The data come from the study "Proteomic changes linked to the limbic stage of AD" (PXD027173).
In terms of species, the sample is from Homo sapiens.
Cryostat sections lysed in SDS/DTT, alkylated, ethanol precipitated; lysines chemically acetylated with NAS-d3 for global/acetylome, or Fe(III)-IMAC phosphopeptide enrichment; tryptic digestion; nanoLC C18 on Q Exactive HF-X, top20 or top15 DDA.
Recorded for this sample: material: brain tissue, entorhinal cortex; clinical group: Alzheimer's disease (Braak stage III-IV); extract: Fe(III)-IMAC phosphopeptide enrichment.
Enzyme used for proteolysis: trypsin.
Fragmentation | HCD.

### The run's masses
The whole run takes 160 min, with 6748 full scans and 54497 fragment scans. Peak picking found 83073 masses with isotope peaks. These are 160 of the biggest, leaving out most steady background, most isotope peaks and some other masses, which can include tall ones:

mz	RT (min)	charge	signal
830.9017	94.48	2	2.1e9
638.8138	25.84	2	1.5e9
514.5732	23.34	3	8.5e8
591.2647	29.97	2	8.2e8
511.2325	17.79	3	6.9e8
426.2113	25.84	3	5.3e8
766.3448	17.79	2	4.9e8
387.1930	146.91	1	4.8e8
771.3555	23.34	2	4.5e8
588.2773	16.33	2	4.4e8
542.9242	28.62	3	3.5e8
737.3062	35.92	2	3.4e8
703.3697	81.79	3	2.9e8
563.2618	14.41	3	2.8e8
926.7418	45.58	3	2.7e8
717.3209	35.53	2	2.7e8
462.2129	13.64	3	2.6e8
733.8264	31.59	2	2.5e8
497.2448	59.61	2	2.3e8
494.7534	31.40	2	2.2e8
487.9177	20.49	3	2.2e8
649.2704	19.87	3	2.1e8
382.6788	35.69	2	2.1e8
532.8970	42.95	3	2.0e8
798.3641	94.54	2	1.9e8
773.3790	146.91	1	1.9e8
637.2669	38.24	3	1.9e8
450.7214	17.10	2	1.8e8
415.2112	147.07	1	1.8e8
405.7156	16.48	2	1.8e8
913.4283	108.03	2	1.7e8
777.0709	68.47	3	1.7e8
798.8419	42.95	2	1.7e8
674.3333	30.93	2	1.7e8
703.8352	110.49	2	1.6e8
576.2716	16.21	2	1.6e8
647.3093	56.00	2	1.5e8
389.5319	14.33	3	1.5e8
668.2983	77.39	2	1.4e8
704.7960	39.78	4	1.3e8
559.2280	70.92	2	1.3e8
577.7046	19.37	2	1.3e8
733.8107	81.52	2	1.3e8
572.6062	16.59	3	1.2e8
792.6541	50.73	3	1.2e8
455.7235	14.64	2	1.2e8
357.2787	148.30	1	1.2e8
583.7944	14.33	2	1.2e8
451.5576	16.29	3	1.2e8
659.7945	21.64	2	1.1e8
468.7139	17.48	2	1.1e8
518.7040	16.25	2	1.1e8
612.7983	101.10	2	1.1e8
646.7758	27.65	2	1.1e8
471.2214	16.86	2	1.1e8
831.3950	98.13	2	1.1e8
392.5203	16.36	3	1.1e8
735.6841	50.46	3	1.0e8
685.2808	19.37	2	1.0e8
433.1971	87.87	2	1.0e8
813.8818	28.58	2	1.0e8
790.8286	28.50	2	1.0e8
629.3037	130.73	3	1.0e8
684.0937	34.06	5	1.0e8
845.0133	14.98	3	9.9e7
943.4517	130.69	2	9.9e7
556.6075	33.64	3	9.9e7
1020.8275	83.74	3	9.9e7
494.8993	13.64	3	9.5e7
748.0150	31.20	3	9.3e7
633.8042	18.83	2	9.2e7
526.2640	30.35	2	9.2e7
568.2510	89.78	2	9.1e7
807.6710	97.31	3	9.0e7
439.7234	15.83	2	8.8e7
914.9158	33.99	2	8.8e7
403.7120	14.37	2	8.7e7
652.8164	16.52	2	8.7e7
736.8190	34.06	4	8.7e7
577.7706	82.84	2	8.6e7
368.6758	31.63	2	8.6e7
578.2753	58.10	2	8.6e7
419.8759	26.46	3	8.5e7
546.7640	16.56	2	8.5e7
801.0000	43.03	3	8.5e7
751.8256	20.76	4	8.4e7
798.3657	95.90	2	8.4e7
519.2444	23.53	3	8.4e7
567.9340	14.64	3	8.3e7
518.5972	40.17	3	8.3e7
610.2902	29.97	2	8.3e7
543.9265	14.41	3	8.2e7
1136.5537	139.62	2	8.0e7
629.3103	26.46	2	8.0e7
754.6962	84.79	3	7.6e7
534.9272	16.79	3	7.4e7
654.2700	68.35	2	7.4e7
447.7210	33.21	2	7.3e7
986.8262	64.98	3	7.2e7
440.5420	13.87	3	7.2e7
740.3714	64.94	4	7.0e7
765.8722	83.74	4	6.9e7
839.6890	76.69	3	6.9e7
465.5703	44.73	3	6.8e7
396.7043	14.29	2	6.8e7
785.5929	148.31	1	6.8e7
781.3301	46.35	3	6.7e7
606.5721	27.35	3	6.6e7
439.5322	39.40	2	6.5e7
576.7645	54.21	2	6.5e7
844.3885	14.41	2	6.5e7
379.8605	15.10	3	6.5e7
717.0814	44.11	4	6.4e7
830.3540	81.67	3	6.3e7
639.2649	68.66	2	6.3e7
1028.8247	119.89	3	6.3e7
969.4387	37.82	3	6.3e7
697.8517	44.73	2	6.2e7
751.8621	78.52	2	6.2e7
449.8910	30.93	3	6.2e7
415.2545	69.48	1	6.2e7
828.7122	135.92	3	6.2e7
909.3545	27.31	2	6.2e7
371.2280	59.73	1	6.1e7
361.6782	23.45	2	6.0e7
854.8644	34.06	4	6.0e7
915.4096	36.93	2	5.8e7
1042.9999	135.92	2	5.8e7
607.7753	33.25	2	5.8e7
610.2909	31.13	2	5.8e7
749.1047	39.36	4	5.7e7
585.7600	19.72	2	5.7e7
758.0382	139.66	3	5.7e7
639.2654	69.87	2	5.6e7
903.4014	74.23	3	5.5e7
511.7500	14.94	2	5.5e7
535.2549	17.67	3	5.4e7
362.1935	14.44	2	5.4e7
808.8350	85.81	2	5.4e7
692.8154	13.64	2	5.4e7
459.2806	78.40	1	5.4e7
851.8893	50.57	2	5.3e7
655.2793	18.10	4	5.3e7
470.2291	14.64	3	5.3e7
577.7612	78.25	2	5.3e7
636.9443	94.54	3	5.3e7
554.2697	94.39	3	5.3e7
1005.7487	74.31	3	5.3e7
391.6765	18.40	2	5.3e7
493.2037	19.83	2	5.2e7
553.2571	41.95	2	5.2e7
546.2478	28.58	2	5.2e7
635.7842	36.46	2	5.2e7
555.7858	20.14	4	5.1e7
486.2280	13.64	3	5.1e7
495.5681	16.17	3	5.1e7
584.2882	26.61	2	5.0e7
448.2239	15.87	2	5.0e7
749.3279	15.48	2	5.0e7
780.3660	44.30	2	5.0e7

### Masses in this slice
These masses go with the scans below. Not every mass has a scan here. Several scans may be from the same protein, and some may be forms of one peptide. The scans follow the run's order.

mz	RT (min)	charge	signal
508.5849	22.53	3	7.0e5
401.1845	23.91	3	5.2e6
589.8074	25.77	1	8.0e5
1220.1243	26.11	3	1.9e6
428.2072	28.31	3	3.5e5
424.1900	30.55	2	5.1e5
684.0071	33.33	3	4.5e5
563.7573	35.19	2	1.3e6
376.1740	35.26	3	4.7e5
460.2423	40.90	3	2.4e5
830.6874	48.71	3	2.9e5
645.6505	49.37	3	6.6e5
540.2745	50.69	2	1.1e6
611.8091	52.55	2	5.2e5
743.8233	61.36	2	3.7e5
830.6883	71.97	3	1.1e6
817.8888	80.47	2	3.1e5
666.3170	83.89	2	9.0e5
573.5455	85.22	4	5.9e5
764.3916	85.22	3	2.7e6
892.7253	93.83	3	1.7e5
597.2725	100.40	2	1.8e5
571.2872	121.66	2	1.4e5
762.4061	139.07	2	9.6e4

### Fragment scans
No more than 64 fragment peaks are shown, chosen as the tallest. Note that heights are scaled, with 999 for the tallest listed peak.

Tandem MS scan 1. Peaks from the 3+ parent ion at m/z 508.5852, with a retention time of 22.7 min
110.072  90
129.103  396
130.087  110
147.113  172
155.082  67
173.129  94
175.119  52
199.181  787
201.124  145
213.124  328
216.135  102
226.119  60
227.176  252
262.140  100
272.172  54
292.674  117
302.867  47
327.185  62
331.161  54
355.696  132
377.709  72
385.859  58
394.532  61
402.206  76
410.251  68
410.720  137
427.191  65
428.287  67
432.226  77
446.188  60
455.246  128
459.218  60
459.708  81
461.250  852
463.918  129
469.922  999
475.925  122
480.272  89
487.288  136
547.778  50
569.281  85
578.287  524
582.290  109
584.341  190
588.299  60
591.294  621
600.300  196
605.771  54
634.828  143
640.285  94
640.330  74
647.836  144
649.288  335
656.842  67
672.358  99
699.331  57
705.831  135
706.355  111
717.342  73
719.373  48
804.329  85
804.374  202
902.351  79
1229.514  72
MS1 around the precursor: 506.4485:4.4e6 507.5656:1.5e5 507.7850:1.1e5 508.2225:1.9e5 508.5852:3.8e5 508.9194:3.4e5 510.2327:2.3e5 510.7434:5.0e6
Identified fragments:
mz,ion
147.113,y(1)+
262.140,y(2)+
487.288,y(4)+
584.341,y(5)+
292.674,y(5)++
605.771,y(10)++
649.288,y(11)++
705.831,y(12)++
227.176,b(2)+
672.358,b(6)+
129.103,y(1)-H2O+
130.087,y(1)-NH3+
327.185,y(6)-H3PO4++
377.709,y(7)-H3PO4++
600.300,y(11)-H3PO4++
640.285,y(11)-H2O++
656.842,y(12)-H3PO4++
640.330,b(12)-H3PO4++
199.181,a(2)+
475.925,precursor-H3PO4+++
331.161,int. SKD
446.188,int. SKDD
Call: LLSKDDTS[+79.9663]PPKDK
P(correct): 95%
Alternative assignments: none found
From: Rho GTPase-activating protein 21 (ARHGAP21, Q5T5U3)

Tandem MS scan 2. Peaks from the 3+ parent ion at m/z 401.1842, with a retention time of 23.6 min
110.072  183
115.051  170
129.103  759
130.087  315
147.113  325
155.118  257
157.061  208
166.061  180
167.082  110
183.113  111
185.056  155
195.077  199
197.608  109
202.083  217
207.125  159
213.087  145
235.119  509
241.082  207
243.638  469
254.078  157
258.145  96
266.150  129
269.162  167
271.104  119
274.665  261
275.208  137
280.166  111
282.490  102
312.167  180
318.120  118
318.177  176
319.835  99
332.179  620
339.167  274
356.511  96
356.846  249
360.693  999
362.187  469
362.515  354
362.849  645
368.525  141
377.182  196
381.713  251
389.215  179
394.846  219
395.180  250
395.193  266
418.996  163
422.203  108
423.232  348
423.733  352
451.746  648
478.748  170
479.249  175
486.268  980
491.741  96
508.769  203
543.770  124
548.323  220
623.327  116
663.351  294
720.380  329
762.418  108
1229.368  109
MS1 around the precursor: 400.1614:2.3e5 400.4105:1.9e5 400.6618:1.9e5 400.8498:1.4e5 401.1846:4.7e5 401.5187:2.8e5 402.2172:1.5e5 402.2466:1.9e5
Identified fragments:
mz,ion
147.113,y(1)+
318.177,y(4)+
389.215,y(5)+
486.268,y(6)+
243.638,y(6)++
623.327,y(7)+
312.167,y(7)++
720.380,y(8)+
360.693,y(8)++
202.083,b(2)+
129.103,y(1)-H2O+
130.087,y(1)-NH3+
451.746,y(10)-H3PO4++
508.769,y(11)-H3PO4++
185.056,b(2)-NH3+
271.104,b(3)-H3PO4+
368.525,precursor-H3PO4+++
395.180,precursor-H2O+++
115.051,int. GG
207.125,int. PH-CO
235.119,int. PH
110.072,Imm-H
Call: SNS[+79.9663]LPHPAGGGK
P(correct): 99%
Alternative assignments: none found
From: Dystrophia myotonica WD repeat-containing protein (DMWD, Q09019)

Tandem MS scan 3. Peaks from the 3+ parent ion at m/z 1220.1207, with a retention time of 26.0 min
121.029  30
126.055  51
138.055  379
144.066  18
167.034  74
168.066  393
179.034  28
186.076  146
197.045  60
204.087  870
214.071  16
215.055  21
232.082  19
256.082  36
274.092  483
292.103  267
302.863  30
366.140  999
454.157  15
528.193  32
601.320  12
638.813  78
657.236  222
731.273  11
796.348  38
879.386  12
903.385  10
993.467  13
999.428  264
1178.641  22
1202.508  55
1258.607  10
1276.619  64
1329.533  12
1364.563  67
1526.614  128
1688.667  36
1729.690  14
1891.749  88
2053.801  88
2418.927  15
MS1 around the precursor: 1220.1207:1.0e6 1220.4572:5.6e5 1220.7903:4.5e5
Identified fragments: no assignments
Call: no reliable match

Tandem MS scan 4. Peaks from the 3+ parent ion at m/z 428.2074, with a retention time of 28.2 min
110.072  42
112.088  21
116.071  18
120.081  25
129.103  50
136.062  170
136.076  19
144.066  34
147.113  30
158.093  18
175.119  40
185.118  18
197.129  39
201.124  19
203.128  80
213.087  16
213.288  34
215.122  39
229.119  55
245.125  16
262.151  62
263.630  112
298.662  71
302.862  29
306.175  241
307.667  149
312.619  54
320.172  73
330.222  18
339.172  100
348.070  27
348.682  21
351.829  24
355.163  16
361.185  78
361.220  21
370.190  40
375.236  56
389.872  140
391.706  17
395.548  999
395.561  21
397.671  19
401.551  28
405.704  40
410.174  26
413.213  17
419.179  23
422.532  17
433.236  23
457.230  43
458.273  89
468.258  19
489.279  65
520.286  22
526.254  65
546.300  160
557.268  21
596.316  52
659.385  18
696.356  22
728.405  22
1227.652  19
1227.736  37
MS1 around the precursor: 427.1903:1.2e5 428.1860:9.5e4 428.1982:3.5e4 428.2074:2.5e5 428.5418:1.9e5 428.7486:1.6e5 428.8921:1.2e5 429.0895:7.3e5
Identified fragments:
mz,ion
175.119,y(1)+
262.151,y(2)+
375.236,y(3)+
489.279,y(4)+
546.300,y(5)+
659.385,y(6)+
320.172,b(2)+
457.230,b(3)+
229.119,b(3)++
312.619,b(4)++
397.671,b(6)++
158.093,y(1)-NH3+
245.125,y(2)-NH3+
728.405,y(7)-H3PO4+
433.236,y(8)-H3PO4++
526.254,b(4)-H3PO4+
263.630,b(4)-H3PO4++
696.356,b(6)-H3PO4+
348.682,b(6)-H3PO4++
405.704,b(7)-H3PO4++
395.548,precursor-H3PO4+++
422.532,precursor-NH3+++
201.124,int. IS
110.072,Imm-H
112.088,Imm-R-NH3
136.076,Imm-Y
Call: RYHS[+79.9663]LGNISR
P(correct): 99%
Alternative assignments: none found
From: Dystrophia myotonica WD repeat-containing protein (DMWD, Q09019)

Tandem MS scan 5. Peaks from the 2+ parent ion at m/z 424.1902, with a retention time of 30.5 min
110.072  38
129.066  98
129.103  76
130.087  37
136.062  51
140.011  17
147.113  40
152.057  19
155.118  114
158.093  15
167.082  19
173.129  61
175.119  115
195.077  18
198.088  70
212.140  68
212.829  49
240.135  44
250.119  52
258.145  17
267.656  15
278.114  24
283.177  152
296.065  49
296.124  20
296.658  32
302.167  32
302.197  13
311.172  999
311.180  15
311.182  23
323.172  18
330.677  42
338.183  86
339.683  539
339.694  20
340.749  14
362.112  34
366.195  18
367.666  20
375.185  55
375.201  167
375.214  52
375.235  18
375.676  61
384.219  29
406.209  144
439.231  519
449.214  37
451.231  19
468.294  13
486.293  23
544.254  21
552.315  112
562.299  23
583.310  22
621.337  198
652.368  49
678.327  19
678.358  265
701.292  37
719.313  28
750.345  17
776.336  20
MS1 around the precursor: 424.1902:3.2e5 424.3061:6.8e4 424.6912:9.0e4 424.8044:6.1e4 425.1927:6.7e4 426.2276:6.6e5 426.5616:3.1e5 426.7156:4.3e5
Identified fragments:
mz,ion
175.119,y(1)+
338.183,y(2)+
439.231,y(3)+
552.315,y(4)+
719.313,y(5)+
776.336,y(6)+
129.066,b(2)+
296.065,b(3)+
158.093,y(1)-NH3+
267.656,y(4)-H2O++
621.337,y(5)-H3PO4+
678.358,y(6)-H3PO4+
339.683,y(6)-H3PO4++
198.088,b(3)-H3PO4+
311.172,b(4)-H3PO4+
375.201,precursor-H3PO4++
Call: AGS[+79.9663]ITYR
P(correct): 99%
Alternative assignments: none found
From: Dystrophia myotonica WD repeat-containing protein (DMWD, Q09019)

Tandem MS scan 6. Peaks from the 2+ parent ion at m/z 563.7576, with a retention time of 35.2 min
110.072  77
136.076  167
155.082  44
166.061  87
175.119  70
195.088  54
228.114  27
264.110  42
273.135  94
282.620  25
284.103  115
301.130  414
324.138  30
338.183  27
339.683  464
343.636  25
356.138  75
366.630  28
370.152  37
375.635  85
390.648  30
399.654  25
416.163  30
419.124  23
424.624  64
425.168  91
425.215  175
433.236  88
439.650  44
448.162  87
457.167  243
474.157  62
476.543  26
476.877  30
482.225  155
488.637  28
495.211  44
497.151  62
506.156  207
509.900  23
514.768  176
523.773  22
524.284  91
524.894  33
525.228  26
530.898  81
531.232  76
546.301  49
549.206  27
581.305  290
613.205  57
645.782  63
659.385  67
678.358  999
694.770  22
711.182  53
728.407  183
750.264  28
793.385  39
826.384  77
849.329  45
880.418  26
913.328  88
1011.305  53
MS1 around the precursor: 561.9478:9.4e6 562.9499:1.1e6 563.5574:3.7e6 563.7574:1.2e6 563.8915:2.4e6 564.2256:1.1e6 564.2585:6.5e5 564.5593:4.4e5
Against scan 4, the neutral mass is about 156.10 Da lighter. Shared peaks include scan 4's y(1)+, y(5)+ and y(6)+. Shifted by that mass: that scan's b(3)+ to 301.130 (b(2)+ here).
Identified fragments:
mz,ion
175.119,y(1)+
546.301,y(5)+
659.385,y(6)+
826.384,y(7)+
482.225,y(8)++
301.130,b(2)+
728.407,y(7)-H3PO4+
433.236,y(8)-H3PO4++
370.152,b(3)-H3PO4+
273.135,a(2)+
514.768,precursor-H3PO4++
110.072,Imm-H
136.076,Imm-Y
Call: YHS[+79.9663]LGNISR
P(correct): 99%
Alternative assignments: none found
From: Dystrophia myotonica WD repeat-containing protein (DMWD, Q09019)

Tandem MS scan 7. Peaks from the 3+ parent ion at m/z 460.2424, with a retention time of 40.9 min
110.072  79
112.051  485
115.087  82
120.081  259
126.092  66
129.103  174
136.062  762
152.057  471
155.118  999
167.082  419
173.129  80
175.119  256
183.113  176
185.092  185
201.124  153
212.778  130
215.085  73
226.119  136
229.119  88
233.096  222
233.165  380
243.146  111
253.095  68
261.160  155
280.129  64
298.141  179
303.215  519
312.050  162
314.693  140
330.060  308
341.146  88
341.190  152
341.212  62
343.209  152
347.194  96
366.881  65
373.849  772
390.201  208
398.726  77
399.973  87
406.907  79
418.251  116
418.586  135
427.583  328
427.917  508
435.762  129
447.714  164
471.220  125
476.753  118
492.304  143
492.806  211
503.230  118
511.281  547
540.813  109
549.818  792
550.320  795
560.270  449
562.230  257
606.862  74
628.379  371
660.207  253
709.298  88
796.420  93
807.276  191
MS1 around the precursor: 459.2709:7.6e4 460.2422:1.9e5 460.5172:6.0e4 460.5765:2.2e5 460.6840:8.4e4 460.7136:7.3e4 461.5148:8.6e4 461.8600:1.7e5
Identified fragments:
mz,ion
175.119,y(1)+
303.215,y(2)+
628.379,y(5)+
314.693,y(5)++
435.762,y(7)++
492.304,y(8)++
549.818,y(9)++
366.881,y(9)+++
540.813,y(9)-H2O++
183.113,b(2)-H3PO4+
298.141,b(3)-H3PO4+
253.095,a(2)+
427.583,precursor-H3PO4+++
427.917,precursor-H3PO4+++ isotope
550.320,y(9)++ isotope
Call: S[+79.9663]IDLNKPIDKR
P(correct): 99%
Alternative assignments: none found
From: Dystrophia myotonica WD repeat-containing protein (DMWD, Q09019)

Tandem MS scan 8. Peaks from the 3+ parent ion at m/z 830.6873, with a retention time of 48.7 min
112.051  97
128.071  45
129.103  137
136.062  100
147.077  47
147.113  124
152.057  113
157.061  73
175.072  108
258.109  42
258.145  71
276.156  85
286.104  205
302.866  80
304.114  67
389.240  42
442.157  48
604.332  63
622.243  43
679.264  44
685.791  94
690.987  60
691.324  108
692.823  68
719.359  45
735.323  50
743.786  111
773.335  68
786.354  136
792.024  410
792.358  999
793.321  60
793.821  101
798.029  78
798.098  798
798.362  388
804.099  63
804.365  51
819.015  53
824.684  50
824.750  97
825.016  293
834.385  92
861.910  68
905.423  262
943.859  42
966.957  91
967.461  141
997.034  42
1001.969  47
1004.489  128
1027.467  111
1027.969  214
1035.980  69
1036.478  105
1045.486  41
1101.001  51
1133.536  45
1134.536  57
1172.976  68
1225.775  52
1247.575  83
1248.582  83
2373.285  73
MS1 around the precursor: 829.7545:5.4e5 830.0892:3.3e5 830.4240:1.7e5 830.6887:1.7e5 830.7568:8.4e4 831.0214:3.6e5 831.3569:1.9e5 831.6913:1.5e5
Identified fragments:
mz,ion
147.113,y(1)+
276.156,y(2)+
389.240,y(3)+
604.332,y(5)+
719.359,y(6)+
834.385,y(7)+
905.423,y(8)+
1004.489,y(9)+
1133.536,y(10)+
1247.575,y(11)+
692.823,y(12)++
966.957,y(17)++
175.072,b(2)+
304.114,b(3)+
622.243,b(11)++
679.264,b(12)++
743.786,b(13)++
793.321,b(14)++
943.859,b(17)++
129.103,y(1)-H2O+
258.145,y(2)-H2O+
157.061,b(2)-H2O+
286.104,b(3)-H2O+
147.077,a(2)+
798.029,precursor-H3PO4+++
824.684,precursor-H2O+++
825.016,precursor-NH3+++
793.821,b(14)++ isotope
967.461,y(17)++ isotope
1134.536,y(10)+ isotope
1248.582,y(11)+ isotope
Call: SSESS[+79.9663]PNHSLHNEVADDSQLEK
P(correct): 80%
Alternative assignments: SSES[+79.9663]SPNHSLHNEVADDSQLEK (confidence 15%)
Too few site-determining ions to place the modification firmly.
From: Kinase D-interacting substrate of 220 kDa (KIDINS220, Q9ULH0)

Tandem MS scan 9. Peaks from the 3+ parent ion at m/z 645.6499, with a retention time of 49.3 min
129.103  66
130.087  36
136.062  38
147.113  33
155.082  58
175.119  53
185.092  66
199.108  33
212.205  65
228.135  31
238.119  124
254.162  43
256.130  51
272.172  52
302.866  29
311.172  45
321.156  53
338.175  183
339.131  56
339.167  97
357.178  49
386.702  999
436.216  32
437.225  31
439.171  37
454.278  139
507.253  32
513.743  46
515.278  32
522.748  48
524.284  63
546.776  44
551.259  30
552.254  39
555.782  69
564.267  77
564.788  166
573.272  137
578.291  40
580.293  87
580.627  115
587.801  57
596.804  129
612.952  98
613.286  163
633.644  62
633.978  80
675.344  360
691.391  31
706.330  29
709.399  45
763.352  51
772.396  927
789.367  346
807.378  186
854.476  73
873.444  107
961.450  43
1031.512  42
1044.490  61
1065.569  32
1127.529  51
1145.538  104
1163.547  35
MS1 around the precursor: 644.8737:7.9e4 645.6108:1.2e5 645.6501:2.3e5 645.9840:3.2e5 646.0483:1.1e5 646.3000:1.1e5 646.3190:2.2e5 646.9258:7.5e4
Identified fragments:
mz,ion
175.119,y(1)+
436.216,y(4)+
507.253,y(5)+
578.291,y(6)+
675.344,y(7)+
338.175,y(7)++
772.396,y(8)+
386.702,y(8)++
873.444,y(9)+
437.225,y(9)++
1031.512,y(11)+
564.788,y(12)++
439.171,b(3)+
552.254,b(4)+
706.330,b(6)+
807.378,b(7)+
961.450,b(9)+
1163.547,b(11)+
555.782,y(12)-H2O++
454.278,b(4)-H3PO4+
709.399,b(7)-H3PO4+
789.367,b(7)-H2O+
1044.490,b(10)-H2O+
522.748,b(10)-H2O++
1065.569,b(11)-H3PO4+
1145.538,b(11)-H2O+
573.272,b(11)-H2O++
155.082,int. PG
199.108,int. TP
238.119,int. PGT-H2O
256.130,int. PGT
357.178,int. TPGT
Call: TRT[+79.9663]LPGTPGTTPPAASSSR
P(correct): 60%
Alternative assignments: T[+79.9663]RTLPGTPGTTPPAASSSR (confidence 40%)
Too few site-determining ions to place the modification firmly.
From: Dystrophia myotonica WD repeat-containing protein (DMWD, Q09019)

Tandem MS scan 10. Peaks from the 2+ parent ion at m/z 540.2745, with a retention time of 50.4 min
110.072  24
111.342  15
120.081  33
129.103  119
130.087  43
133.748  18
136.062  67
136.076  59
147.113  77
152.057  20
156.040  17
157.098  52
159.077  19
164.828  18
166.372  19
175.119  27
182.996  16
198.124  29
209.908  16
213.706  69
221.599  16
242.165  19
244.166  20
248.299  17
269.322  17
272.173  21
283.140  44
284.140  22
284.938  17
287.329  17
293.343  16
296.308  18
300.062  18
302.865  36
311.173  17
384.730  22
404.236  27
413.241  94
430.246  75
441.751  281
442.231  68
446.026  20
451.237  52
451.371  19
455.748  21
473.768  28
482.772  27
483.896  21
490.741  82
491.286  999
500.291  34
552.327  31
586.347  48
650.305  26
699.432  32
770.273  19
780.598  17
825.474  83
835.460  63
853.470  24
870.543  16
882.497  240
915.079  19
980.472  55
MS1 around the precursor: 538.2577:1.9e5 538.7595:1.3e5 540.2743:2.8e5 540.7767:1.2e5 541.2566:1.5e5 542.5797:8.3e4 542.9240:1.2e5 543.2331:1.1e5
Identified fragments:
mz,ion
147.113,y(1)+
430.246,y(3)+
586.347,y(4)+
699.432,y(5)+
980.472,y(8)+
490.741,y(8)++
157.098,b(2)+
650.305,b(6)+
130.087,y(1)-NH3+
384.730,y(6)-H3PO4++
825.474,y(7)-H3PO4+
413.241,y(7)-H3PO4++
882.497,y(8)-H3PO4+
441.751,y(8)-H3PO4++
283.140,b(4)-H3PO4+
552.327,b(6)-H3PO4+
835.460,b(8)-H3PO4+
129.103,a(2)+
491.286,precursor-H3PO4++
284.140,int. PW
Call: VGGS[+79.9663]IRPWK
P(correct): 99%
Alternative assignments: none found
From: Rho GTPase-activating protein 21 (ARHGAP21, Q5T5U3)

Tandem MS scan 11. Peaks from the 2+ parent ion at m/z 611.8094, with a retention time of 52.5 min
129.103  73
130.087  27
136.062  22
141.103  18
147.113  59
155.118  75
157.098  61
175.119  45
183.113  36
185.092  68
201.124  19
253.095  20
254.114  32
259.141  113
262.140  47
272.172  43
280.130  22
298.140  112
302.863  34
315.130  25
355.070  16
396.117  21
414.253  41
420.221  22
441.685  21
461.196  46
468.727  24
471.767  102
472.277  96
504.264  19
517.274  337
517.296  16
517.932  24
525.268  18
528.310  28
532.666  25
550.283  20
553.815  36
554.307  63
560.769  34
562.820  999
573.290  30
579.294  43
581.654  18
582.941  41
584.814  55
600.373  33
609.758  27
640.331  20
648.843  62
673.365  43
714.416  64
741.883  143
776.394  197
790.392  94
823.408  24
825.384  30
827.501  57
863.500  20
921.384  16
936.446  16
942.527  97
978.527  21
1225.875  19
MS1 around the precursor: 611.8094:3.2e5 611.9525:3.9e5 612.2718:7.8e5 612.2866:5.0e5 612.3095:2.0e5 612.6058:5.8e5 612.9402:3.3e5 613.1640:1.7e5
Relative to scan 7, this peptide measures about 156.10 Da lighter. Moved by the same mass, divided by the ion's charge: scan 7's y(2)+ to 147.113 (y(1)+ here), y(5)+ to 472.277 (y(4)+ here), y(8)++ to 414.253 (y(7)++ here), y(9)++ to 471.767 (y(8)++ here).
Identified fragments:
mz,ion
147.113,y(1)+
262.140,y(2)+
472.277,y(4)+
600.373,y(5)+
714.416,y(6)+
827.501,y(7)+
414.253,y(7)++
942.527,y(8)+
471.767,y(8)++
528.310,y(9)++
396.117,b(3)+
129.103,y(1)-H2O+
130.087,y(1)-NH3+
183.113,b(2)-H3PO4+
298.140,b(3)-H3PO4+
525.268,b(5)-H3PO4+
863.500,b(8)-H3PO4+
978.527,b(9)-H3PO4+
253.095,a(2)+
562.820,precursor-H3PO4++
Call: S[+79.9663]IDLNKPIDK
P(correct): 99%
Alternative assignments: none found
From: Dystrophia myotonica WD repeat-containing protein (DMWD, Q09019)

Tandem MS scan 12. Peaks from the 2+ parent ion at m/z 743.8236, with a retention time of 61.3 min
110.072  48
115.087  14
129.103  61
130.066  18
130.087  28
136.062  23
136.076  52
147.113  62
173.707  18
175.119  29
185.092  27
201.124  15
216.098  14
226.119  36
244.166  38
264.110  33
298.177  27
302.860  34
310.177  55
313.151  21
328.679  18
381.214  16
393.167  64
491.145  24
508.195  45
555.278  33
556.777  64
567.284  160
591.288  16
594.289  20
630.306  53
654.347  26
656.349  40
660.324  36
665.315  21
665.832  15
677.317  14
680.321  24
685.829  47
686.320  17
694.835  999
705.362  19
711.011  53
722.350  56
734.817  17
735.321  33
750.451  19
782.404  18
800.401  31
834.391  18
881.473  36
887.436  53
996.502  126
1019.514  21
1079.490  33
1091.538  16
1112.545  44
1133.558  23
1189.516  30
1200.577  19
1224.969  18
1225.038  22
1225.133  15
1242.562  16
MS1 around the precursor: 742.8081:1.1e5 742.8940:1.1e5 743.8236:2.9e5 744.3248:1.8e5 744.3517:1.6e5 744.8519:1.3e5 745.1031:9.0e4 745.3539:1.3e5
Identified fragments:
mz,ion
147.113,y(1)+
310.177,y(2)+
381.214,y(3)+
555.278,y(5)+
654.347,y(6)+
782.404,y(7)+
881.473,y(8)+
996.502,y(9)+
1133.558,y(10)+
567.284,y(10)++
660.324,y(11)++
491.145,b(3)+
129.103,y(1)-H2O+
130.087,y(1)-NH3+
393.167,b(3)-H3PO4+
508.195,b(4)-H3PO4+
834.391,b(7)-H3PO4+
1079.490,b(10)-H3PO4+
1242.562,b(11)-H3PO4+
694.835,precursor-H3PO4++
734.817,precursor-H2O++
110.072,Imm-H
136.076,Imm-Y
Call: S[+79.9663]WHDVQVSSAYK
P(correct): 99%
Alternative assignments: none found
From: Isoform 3 of Tumor protein D54 (TPD52L2, O43399-3) (or a close relative)

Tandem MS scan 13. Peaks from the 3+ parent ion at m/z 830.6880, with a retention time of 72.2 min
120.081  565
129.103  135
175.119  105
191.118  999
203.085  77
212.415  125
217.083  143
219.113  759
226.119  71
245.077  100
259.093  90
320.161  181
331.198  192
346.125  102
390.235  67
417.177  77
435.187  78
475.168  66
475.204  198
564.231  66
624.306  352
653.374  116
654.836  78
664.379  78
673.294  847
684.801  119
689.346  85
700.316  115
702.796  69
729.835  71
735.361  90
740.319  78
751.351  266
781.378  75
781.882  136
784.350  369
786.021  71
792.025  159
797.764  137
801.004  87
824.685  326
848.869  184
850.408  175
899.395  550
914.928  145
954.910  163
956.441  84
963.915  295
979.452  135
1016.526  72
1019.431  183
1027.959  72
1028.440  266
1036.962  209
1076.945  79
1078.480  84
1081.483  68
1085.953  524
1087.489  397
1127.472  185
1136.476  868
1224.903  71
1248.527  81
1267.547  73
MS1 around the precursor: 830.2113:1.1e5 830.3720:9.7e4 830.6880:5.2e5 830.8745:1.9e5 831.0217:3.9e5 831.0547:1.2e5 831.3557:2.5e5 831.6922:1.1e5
Identified fragments:
mz,ion
331.198,y(3)+
751.351,y(6)+
1081.483,y(9)+
1267.547,y(11)+
684.801,y(12)++
784.350,y(14)++
848.869,y(15)++
899.395,y(16)++
963.915,y(17)++
1028.440,y(18)++
1085.953,y(19)++
1136.476,y(20)++
219.113,b(2)+
320.161,b(3)+
435.187,b(4)+
564.231,b(5)+
129.103,y(1)-H2O+
653.374,y(6)-H3PO4+
740.319,y(13)-NH3++
735.361,y(14)-H3PO4++
850.408,y(16)-H3PO4++
914.928,y(17)-H3PO4++
954.910,y(17)-H2O++
979.452,y(18)-H3PO4++
1019.431,y(18)-H2O++
1036.962,y(19)-H3PO4++
1076.945,y(19)-H2O++
1087.489,y(20)-H3PO4++
1127.472,y(20)-H2O++
417.177,b(4)-H2O+
191.118,a(2)+
824.685,precursor-H2O+++
217.083,int. TD
245.077,int. DE
259.093,int. EE
346.125,int. TDE
475.168,int. TDEE
120.081,Imm-F
Call: AFTDEETEAQTGEGSWPRS[+79.9663]PSK
P(correct): 98%
Alternative assignments: none found
From: Dystrophia myotonica WD repeat-containing protein (DMWD, Q09019)

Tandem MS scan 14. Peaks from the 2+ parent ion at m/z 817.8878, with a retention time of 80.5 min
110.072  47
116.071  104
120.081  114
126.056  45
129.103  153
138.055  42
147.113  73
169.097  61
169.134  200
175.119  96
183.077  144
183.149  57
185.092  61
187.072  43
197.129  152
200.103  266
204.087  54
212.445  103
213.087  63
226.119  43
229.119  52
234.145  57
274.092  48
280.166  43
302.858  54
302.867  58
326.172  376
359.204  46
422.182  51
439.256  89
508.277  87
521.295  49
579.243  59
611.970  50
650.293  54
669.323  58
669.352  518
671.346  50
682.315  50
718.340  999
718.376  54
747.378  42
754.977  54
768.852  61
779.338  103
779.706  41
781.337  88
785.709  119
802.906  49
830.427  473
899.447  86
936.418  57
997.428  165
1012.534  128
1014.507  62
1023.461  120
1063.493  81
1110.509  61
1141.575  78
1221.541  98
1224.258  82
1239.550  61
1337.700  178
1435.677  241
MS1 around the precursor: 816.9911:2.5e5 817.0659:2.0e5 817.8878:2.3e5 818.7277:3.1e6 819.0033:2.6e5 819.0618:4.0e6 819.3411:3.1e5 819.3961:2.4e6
Identified fragments:
mz,ion
147.113,y(1)+
234.145,y(2)+
521.295,y(5)+
830.427,y(8)+
997.428,y(9)+
1110.509,y(10)+
1239.550,y(11)+
1435.677,y(13)+
718.340,y(13)++
200.103,b(2)+
129.103,y(1)-H2O+
899.447,y(9)-H3PO4+
1012.534,y(10)-H3PO4+
1141.575,y(11)-H3PO4+
1221.541,y(11)-H2O+
1337.700,y(13)-H3PO4+
669.352,y(13)-H3PO4++
183.077,b(2)-NH3+
169.134,int. PV-CO
185.092,int. PD-CO
197.129,int. PV
213.087,int. PD
226.119,int. QP
229.119,int. VE
326.172,int. PVE
439.256,int. PVEI
Call: AQPVEIS[+79.9663]PPDSSLSK
P(correct): 99%
Alternative assignments: none found
From: Rho GTPase-activating protein 21 (ARHGAP21, Q5T5U3)

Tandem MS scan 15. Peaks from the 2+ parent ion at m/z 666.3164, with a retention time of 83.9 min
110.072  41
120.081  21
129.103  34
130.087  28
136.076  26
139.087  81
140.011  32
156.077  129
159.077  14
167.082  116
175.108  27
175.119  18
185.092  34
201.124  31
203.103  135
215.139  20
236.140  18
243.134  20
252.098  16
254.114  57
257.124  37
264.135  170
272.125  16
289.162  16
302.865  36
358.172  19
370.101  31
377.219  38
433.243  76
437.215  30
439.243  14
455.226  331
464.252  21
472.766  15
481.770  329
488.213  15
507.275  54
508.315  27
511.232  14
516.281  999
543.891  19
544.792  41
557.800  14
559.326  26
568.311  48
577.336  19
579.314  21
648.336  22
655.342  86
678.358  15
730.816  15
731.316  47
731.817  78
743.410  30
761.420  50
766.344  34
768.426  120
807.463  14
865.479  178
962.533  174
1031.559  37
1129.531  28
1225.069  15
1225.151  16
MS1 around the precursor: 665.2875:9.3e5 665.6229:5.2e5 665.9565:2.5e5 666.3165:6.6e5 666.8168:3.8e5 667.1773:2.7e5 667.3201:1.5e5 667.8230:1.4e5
Identified fragments:
mz,ion
156.077,y(1)+
257.124,y(2)+
358.172,y(3)+
455.226,y(4)+
568.311,y(5)+
655.342,y(6)+
768.426,y(7)+
865.479,y(8)+
433.243,y(8)++
962.533,y(9)+
481.770,y(9)++
1129.531,y(10)+
203.103,b(2)+
370.101,b(3)+
437.215,y(4)-H2O+
472.766,y(9)-H2O++
1031.559,y(10)-H3PO4+
516.281,y(10)-H3PO4++
185.092,b(2)-H2O+
272.125,b(3)-H3PO4+
579.314,b(6)-H3PO4+
175.108,a(2)+
201.124,int. LS
508.315,int. PPLSI
110.072,Imm-H
Call: TTS[+79.9663]PPLSIPTTH
P(correct): 99%
Alternative assignments: none found
From: Rho GTPase-activating protein 21 (ARHGAP21, Q5T5U3)

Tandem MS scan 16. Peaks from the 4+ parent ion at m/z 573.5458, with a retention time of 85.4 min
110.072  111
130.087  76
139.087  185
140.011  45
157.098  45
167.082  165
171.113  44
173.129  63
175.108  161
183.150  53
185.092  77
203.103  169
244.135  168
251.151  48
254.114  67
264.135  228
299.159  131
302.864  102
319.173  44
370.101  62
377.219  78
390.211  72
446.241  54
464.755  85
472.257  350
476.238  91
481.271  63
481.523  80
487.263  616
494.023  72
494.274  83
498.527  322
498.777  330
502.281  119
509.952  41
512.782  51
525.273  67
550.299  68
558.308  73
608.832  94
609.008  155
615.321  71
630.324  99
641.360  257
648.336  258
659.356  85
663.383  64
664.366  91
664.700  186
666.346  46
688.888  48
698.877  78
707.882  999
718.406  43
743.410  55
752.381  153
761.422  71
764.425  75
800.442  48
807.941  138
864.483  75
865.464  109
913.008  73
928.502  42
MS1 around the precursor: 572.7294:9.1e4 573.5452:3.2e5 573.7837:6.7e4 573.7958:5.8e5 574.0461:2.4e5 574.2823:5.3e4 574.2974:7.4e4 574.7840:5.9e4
Compared with scan 15, this peptide measures about 959.54 Da heavier. Shared peaks include that scan's b(2)+ and b(3)+. Moved by the same mass, divided by the ion's charge: that scan's y(8)++ to 913.008 (y(17)++ here).
Identified fragments:
mz,ion
319.173,y(3)+
390.211,y(4)+
487.263,y(5)+
244.135,y(5)++
615.321,y(6)+
752.381,y(7)+
865.464,y(8)+
558.308,y(10)++
608.832,y(11)++
659.356,y(12)++
707.882,y(13)++
472.257,y(13)+++
764.425,y(14)++
509.952,y(14)+++
807.941,y(15)++
864.483,y(16)++
913.008,y(17)++
609.008,y(17)+++
641.360,y(18)+++
481.271,y(18)++++
203.103,b(2)+
370.101,b(3)+
299.159,y(6)-H2O++
698.877,y(13)-H2O++
185.092,b(2)-H2O+
666.346,b(7)-H3PO4+
175.108,a(2)+
251.151,int. HL
550.299,int. PTTHL
663.383,int. PTTHLI
110.072,Imm-H
481.523,y(18)++++ isotope
Call: TTS[+79.9663]PPLSIPTTHLIHQPAGSR
P(correct): 90%
Alternative assignments: none found
From: Rho GTPase-activating protein 21 (ARHGAP21, Q5T5U3)

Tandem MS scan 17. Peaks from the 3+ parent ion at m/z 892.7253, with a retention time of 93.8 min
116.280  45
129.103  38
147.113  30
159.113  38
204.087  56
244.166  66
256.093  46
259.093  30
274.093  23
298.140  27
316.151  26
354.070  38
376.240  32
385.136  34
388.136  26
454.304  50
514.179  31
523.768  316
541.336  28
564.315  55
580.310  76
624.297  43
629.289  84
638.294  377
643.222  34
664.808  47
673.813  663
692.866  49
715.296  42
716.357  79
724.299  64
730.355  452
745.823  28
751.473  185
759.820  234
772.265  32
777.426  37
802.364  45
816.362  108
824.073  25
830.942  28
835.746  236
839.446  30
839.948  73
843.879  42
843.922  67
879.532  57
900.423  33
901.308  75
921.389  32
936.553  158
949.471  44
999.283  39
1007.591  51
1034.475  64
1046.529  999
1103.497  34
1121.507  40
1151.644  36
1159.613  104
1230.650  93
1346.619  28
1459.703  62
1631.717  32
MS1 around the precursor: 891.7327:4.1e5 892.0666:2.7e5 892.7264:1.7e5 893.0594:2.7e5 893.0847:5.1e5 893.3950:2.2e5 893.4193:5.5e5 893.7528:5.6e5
Identified fragments:
mz,ion
147.113,y(1)+
244.166,y(2)+
454.304,y(4)+
541.336,y(5)+
751.473,y(7)+
376.240,y(7)++
879.532,y(9)+
936.553,y(10)+
1007.591,y(11)+
1151.644,y(13)+
839.446,y(19)++
354.070,b(3)+
999.283,b(8)+
129.103,y(1)-H2O+
256.093,b(3)-H3PO4+
385.136,b(4)-H3PO4+
514.179,b(5)-H3PO4+
643.222,b(6)-H3PO4+
772.265,b(7)-H3PO4+
901.308,b(8)-H3PO4+
Call: S[+79.9663]GEEEEEEPEAAGTGSAGGAPLSPLPK
P(correct): 99%
Alternative assignments: none found
From: Dystrophia myotonica WD repeat-containing protein (DMWD, Q09019)

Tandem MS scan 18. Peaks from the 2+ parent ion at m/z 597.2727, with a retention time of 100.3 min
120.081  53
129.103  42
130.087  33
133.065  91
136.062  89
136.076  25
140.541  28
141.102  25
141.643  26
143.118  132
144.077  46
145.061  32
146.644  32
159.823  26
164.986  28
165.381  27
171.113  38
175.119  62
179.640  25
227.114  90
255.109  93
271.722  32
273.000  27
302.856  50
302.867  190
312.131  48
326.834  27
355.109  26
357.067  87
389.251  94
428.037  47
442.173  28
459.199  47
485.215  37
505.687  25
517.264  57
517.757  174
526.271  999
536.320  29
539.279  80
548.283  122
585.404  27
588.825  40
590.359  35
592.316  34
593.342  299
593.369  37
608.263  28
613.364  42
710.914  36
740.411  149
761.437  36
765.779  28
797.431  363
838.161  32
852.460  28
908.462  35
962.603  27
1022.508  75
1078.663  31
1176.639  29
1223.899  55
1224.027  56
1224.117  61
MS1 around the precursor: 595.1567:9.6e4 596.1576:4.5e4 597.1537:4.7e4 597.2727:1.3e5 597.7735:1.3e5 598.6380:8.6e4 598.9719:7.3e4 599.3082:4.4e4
Identified fragments:
mz,ion
175.119,y(1)+
389.251,y(3)+
536.320,y(4)+
593.342,y(5)+
740.411,y(6)+
797.431,y(7)+
908.462,y(8)-NH3+
548.283,precursor-H3PO4++
120.081,Imm-F
Call: TS[+79.9663]QGFGFTLR
P(correct): 60%
Alternative assignments: T[+79.9663]SQGFGFTLR (confidence 40%)
Too few site-determining ions to place the modification firmly.
From: Rho GTPase-activating protein 21 (ARHGAP21, Q5T5U3)

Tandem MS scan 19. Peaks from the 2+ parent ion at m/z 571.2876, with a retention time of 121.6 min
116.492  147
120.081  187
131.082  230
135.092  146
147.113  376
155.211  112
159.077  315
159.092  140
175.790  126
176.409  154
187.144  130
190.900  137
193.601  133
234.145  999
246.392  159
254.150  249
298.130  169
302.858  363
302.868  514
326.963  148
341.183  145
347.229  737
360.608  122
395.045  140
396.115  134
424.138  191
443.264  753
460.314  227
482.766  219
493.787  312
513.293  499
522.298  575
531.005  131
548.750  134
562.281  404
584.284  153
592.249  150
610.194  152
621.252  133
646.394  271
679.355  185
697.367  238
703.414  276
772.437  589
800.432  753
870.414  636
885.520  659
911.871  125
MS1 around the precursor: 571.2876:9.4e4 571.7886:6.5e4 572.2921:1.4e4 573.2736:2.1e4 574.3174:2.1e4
Identified fragments:
mz,ion
147.113,y(1)+
234.145,y(2)+
347.229,y(3)+
460.314,y(4)+
646.394,y(5)+
703.414,y(6)+
870.414,y(7)+
159.077,b(2)+
772.437,y(7)-H3PO4+
885.520,y(8)-H3PO4+
443.264,y(8)-H3PO4++
493.787,y(9)-H3PO4++
254.150,b(3)-H2O+
341.183,b(4)-H3PO4+
584.284,b(6)-H3PO4+
697.367,b(7)-H3PO4+
131.082,a(2)+
522.298,precursor-H3PO4++
562.281,precursor-H2O++
159.092,Imm-W
Call: GTLS[+79.9663]GWILSK
P(correct): 99%
Alternative assignments: none found
From: Calnexin (CANX, P27824)

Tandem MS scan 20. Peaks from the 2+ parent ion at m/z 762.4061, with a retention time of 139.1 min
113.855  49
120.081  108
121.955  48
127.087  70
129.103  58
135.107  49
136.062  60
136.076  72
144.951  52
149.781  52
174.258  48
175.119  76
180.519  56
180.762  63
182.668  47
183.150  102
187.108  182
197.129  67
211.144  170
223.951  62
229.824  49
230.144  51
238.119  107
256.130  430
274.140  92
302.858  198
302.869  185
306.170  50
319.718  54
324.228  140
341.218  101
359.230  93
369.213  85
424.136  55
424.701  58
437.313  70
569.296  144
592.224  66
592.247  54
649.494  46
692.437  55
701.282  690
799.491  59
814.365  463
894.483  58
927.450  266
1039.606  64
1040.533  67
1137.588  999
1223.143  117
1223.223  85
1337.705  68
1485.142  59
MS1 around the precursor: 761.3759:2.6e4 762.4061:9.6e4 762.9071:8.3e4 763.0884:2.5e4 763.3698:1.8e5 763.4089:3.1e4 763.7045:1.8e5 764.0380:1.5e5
Identified fragments:
mz,ion
175.119,y(1)+
701.282,y(4)+
814.365,y(5)+
927.450,y(6)+
1040.533,y(7)+
1137.588,y(8)+
569.296,y(8)++
1337.705,y(10)+
187.108,b(2)+
274.140,b(3)+
256.130,b(3)-H2O+
369.213,b(4)-H2O+
692.437,b(7)-H2O+
183.150,int. LP-CO
211.144,int. LP
324.228,int. LPL
437.313,int. LPLL
136.076,Imm-Y
Call: VSSLPLLLPY[+79.9663]WR
P(correct): 99%
Alternative assignments: none found
From: Isoamyl acetate-hydrolyzing esterase 1 homolog (IAH1, Q2TAA2)

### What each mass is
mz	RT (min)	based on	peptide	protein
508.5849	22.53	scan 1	LLSKDDTS[+79.9663]PPKDK	ARHGAP21
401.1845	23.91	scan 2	SNS[+79.9663]LPHPAGGGK	DMWD
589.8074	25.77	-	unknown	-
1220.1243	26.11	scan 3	unknown	-
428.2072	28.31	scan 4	RYHS[+79.9663]LGNISR	DMWD
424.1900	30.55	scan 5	AGS[+79.9663]ITYR	DMWD
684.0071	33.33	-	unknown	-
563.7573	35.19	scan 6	YHS[+79.9663]LGNISR	DMWD
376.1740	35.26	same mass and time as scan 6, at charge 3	YHS[+79.9663]LGNISR	DMWD
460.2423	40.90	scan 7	S[+79.9663]IDLNKPIDKR	DMWD
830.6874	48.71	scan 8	SSESS[+79.9663]PNHSLHNEVADDSQLEK (site uncertain)	KIDINS220
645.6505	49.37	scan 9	TRT[+79.9663]LPGTPGTTPPAASSSR (site uncertain)	DMWD
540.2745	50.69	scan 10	VGGS[+79.9663]IRPWK	ARHGAP21
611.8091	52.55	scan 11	S[+79.9663]IDLNKPIDK	DMWD
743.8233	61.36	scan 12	S[+79.9663]WHDVQVSSAYK	TPD52L2 (or a close relative)
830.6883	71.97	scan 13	AFTDEETEAQTGEGSWPRS[+79.9663]PSK	DMWD
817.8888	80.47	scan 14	AQPVEIS[+79.9663]PPDSSLSK	ARHGAP21
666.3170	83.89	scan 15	TTS[+79.9663]PPLSIPTTH	ARHGAP21
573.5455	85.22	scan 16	TTS[+79.9663]PPLSIPTTHLIHQPAGSR	ARHGAP21
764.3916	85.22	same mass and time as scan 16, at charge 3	TTS[+79.9663]PPLSIPTTHLIHQPAGSR	ARHGAP21
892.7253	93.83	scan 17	S[+79.9663]GEEEEEEPEAAGTGSAGGAPLSPLPK	DMWD
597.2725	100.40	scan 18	TS[+79.9663]QGFGFTLR (site uncertain)	ARHGAP21
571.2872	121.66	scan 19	GTLS[+79.9663]GWILSK	CANX
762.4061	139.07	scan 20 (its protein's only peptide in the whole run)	VSSLPLLLPY[+79.9663]WR	IAH1 (rests on one peptide)

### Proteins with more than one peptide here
- Scans 1, 10, 14, 15, 16 and 18: 6 peptides of Rho GTPase-activating protein 21 (ARHGAP21, Q5T5U3). These scans cover residues 56-65, 215-229, 317-337, 951-959 and 1108-1120 of its 1958 residues.
- Scans 2, 4, 5, 6, 7, 9, 11, 13 and 17: 9 peptides of Dystrophia myotonica WD repeat-containing protein (DMWD, Q09019). These scans cover residues 148-158, 397-430, 459-477, 493-504, 542-551 and 634-655 of its 674 residues.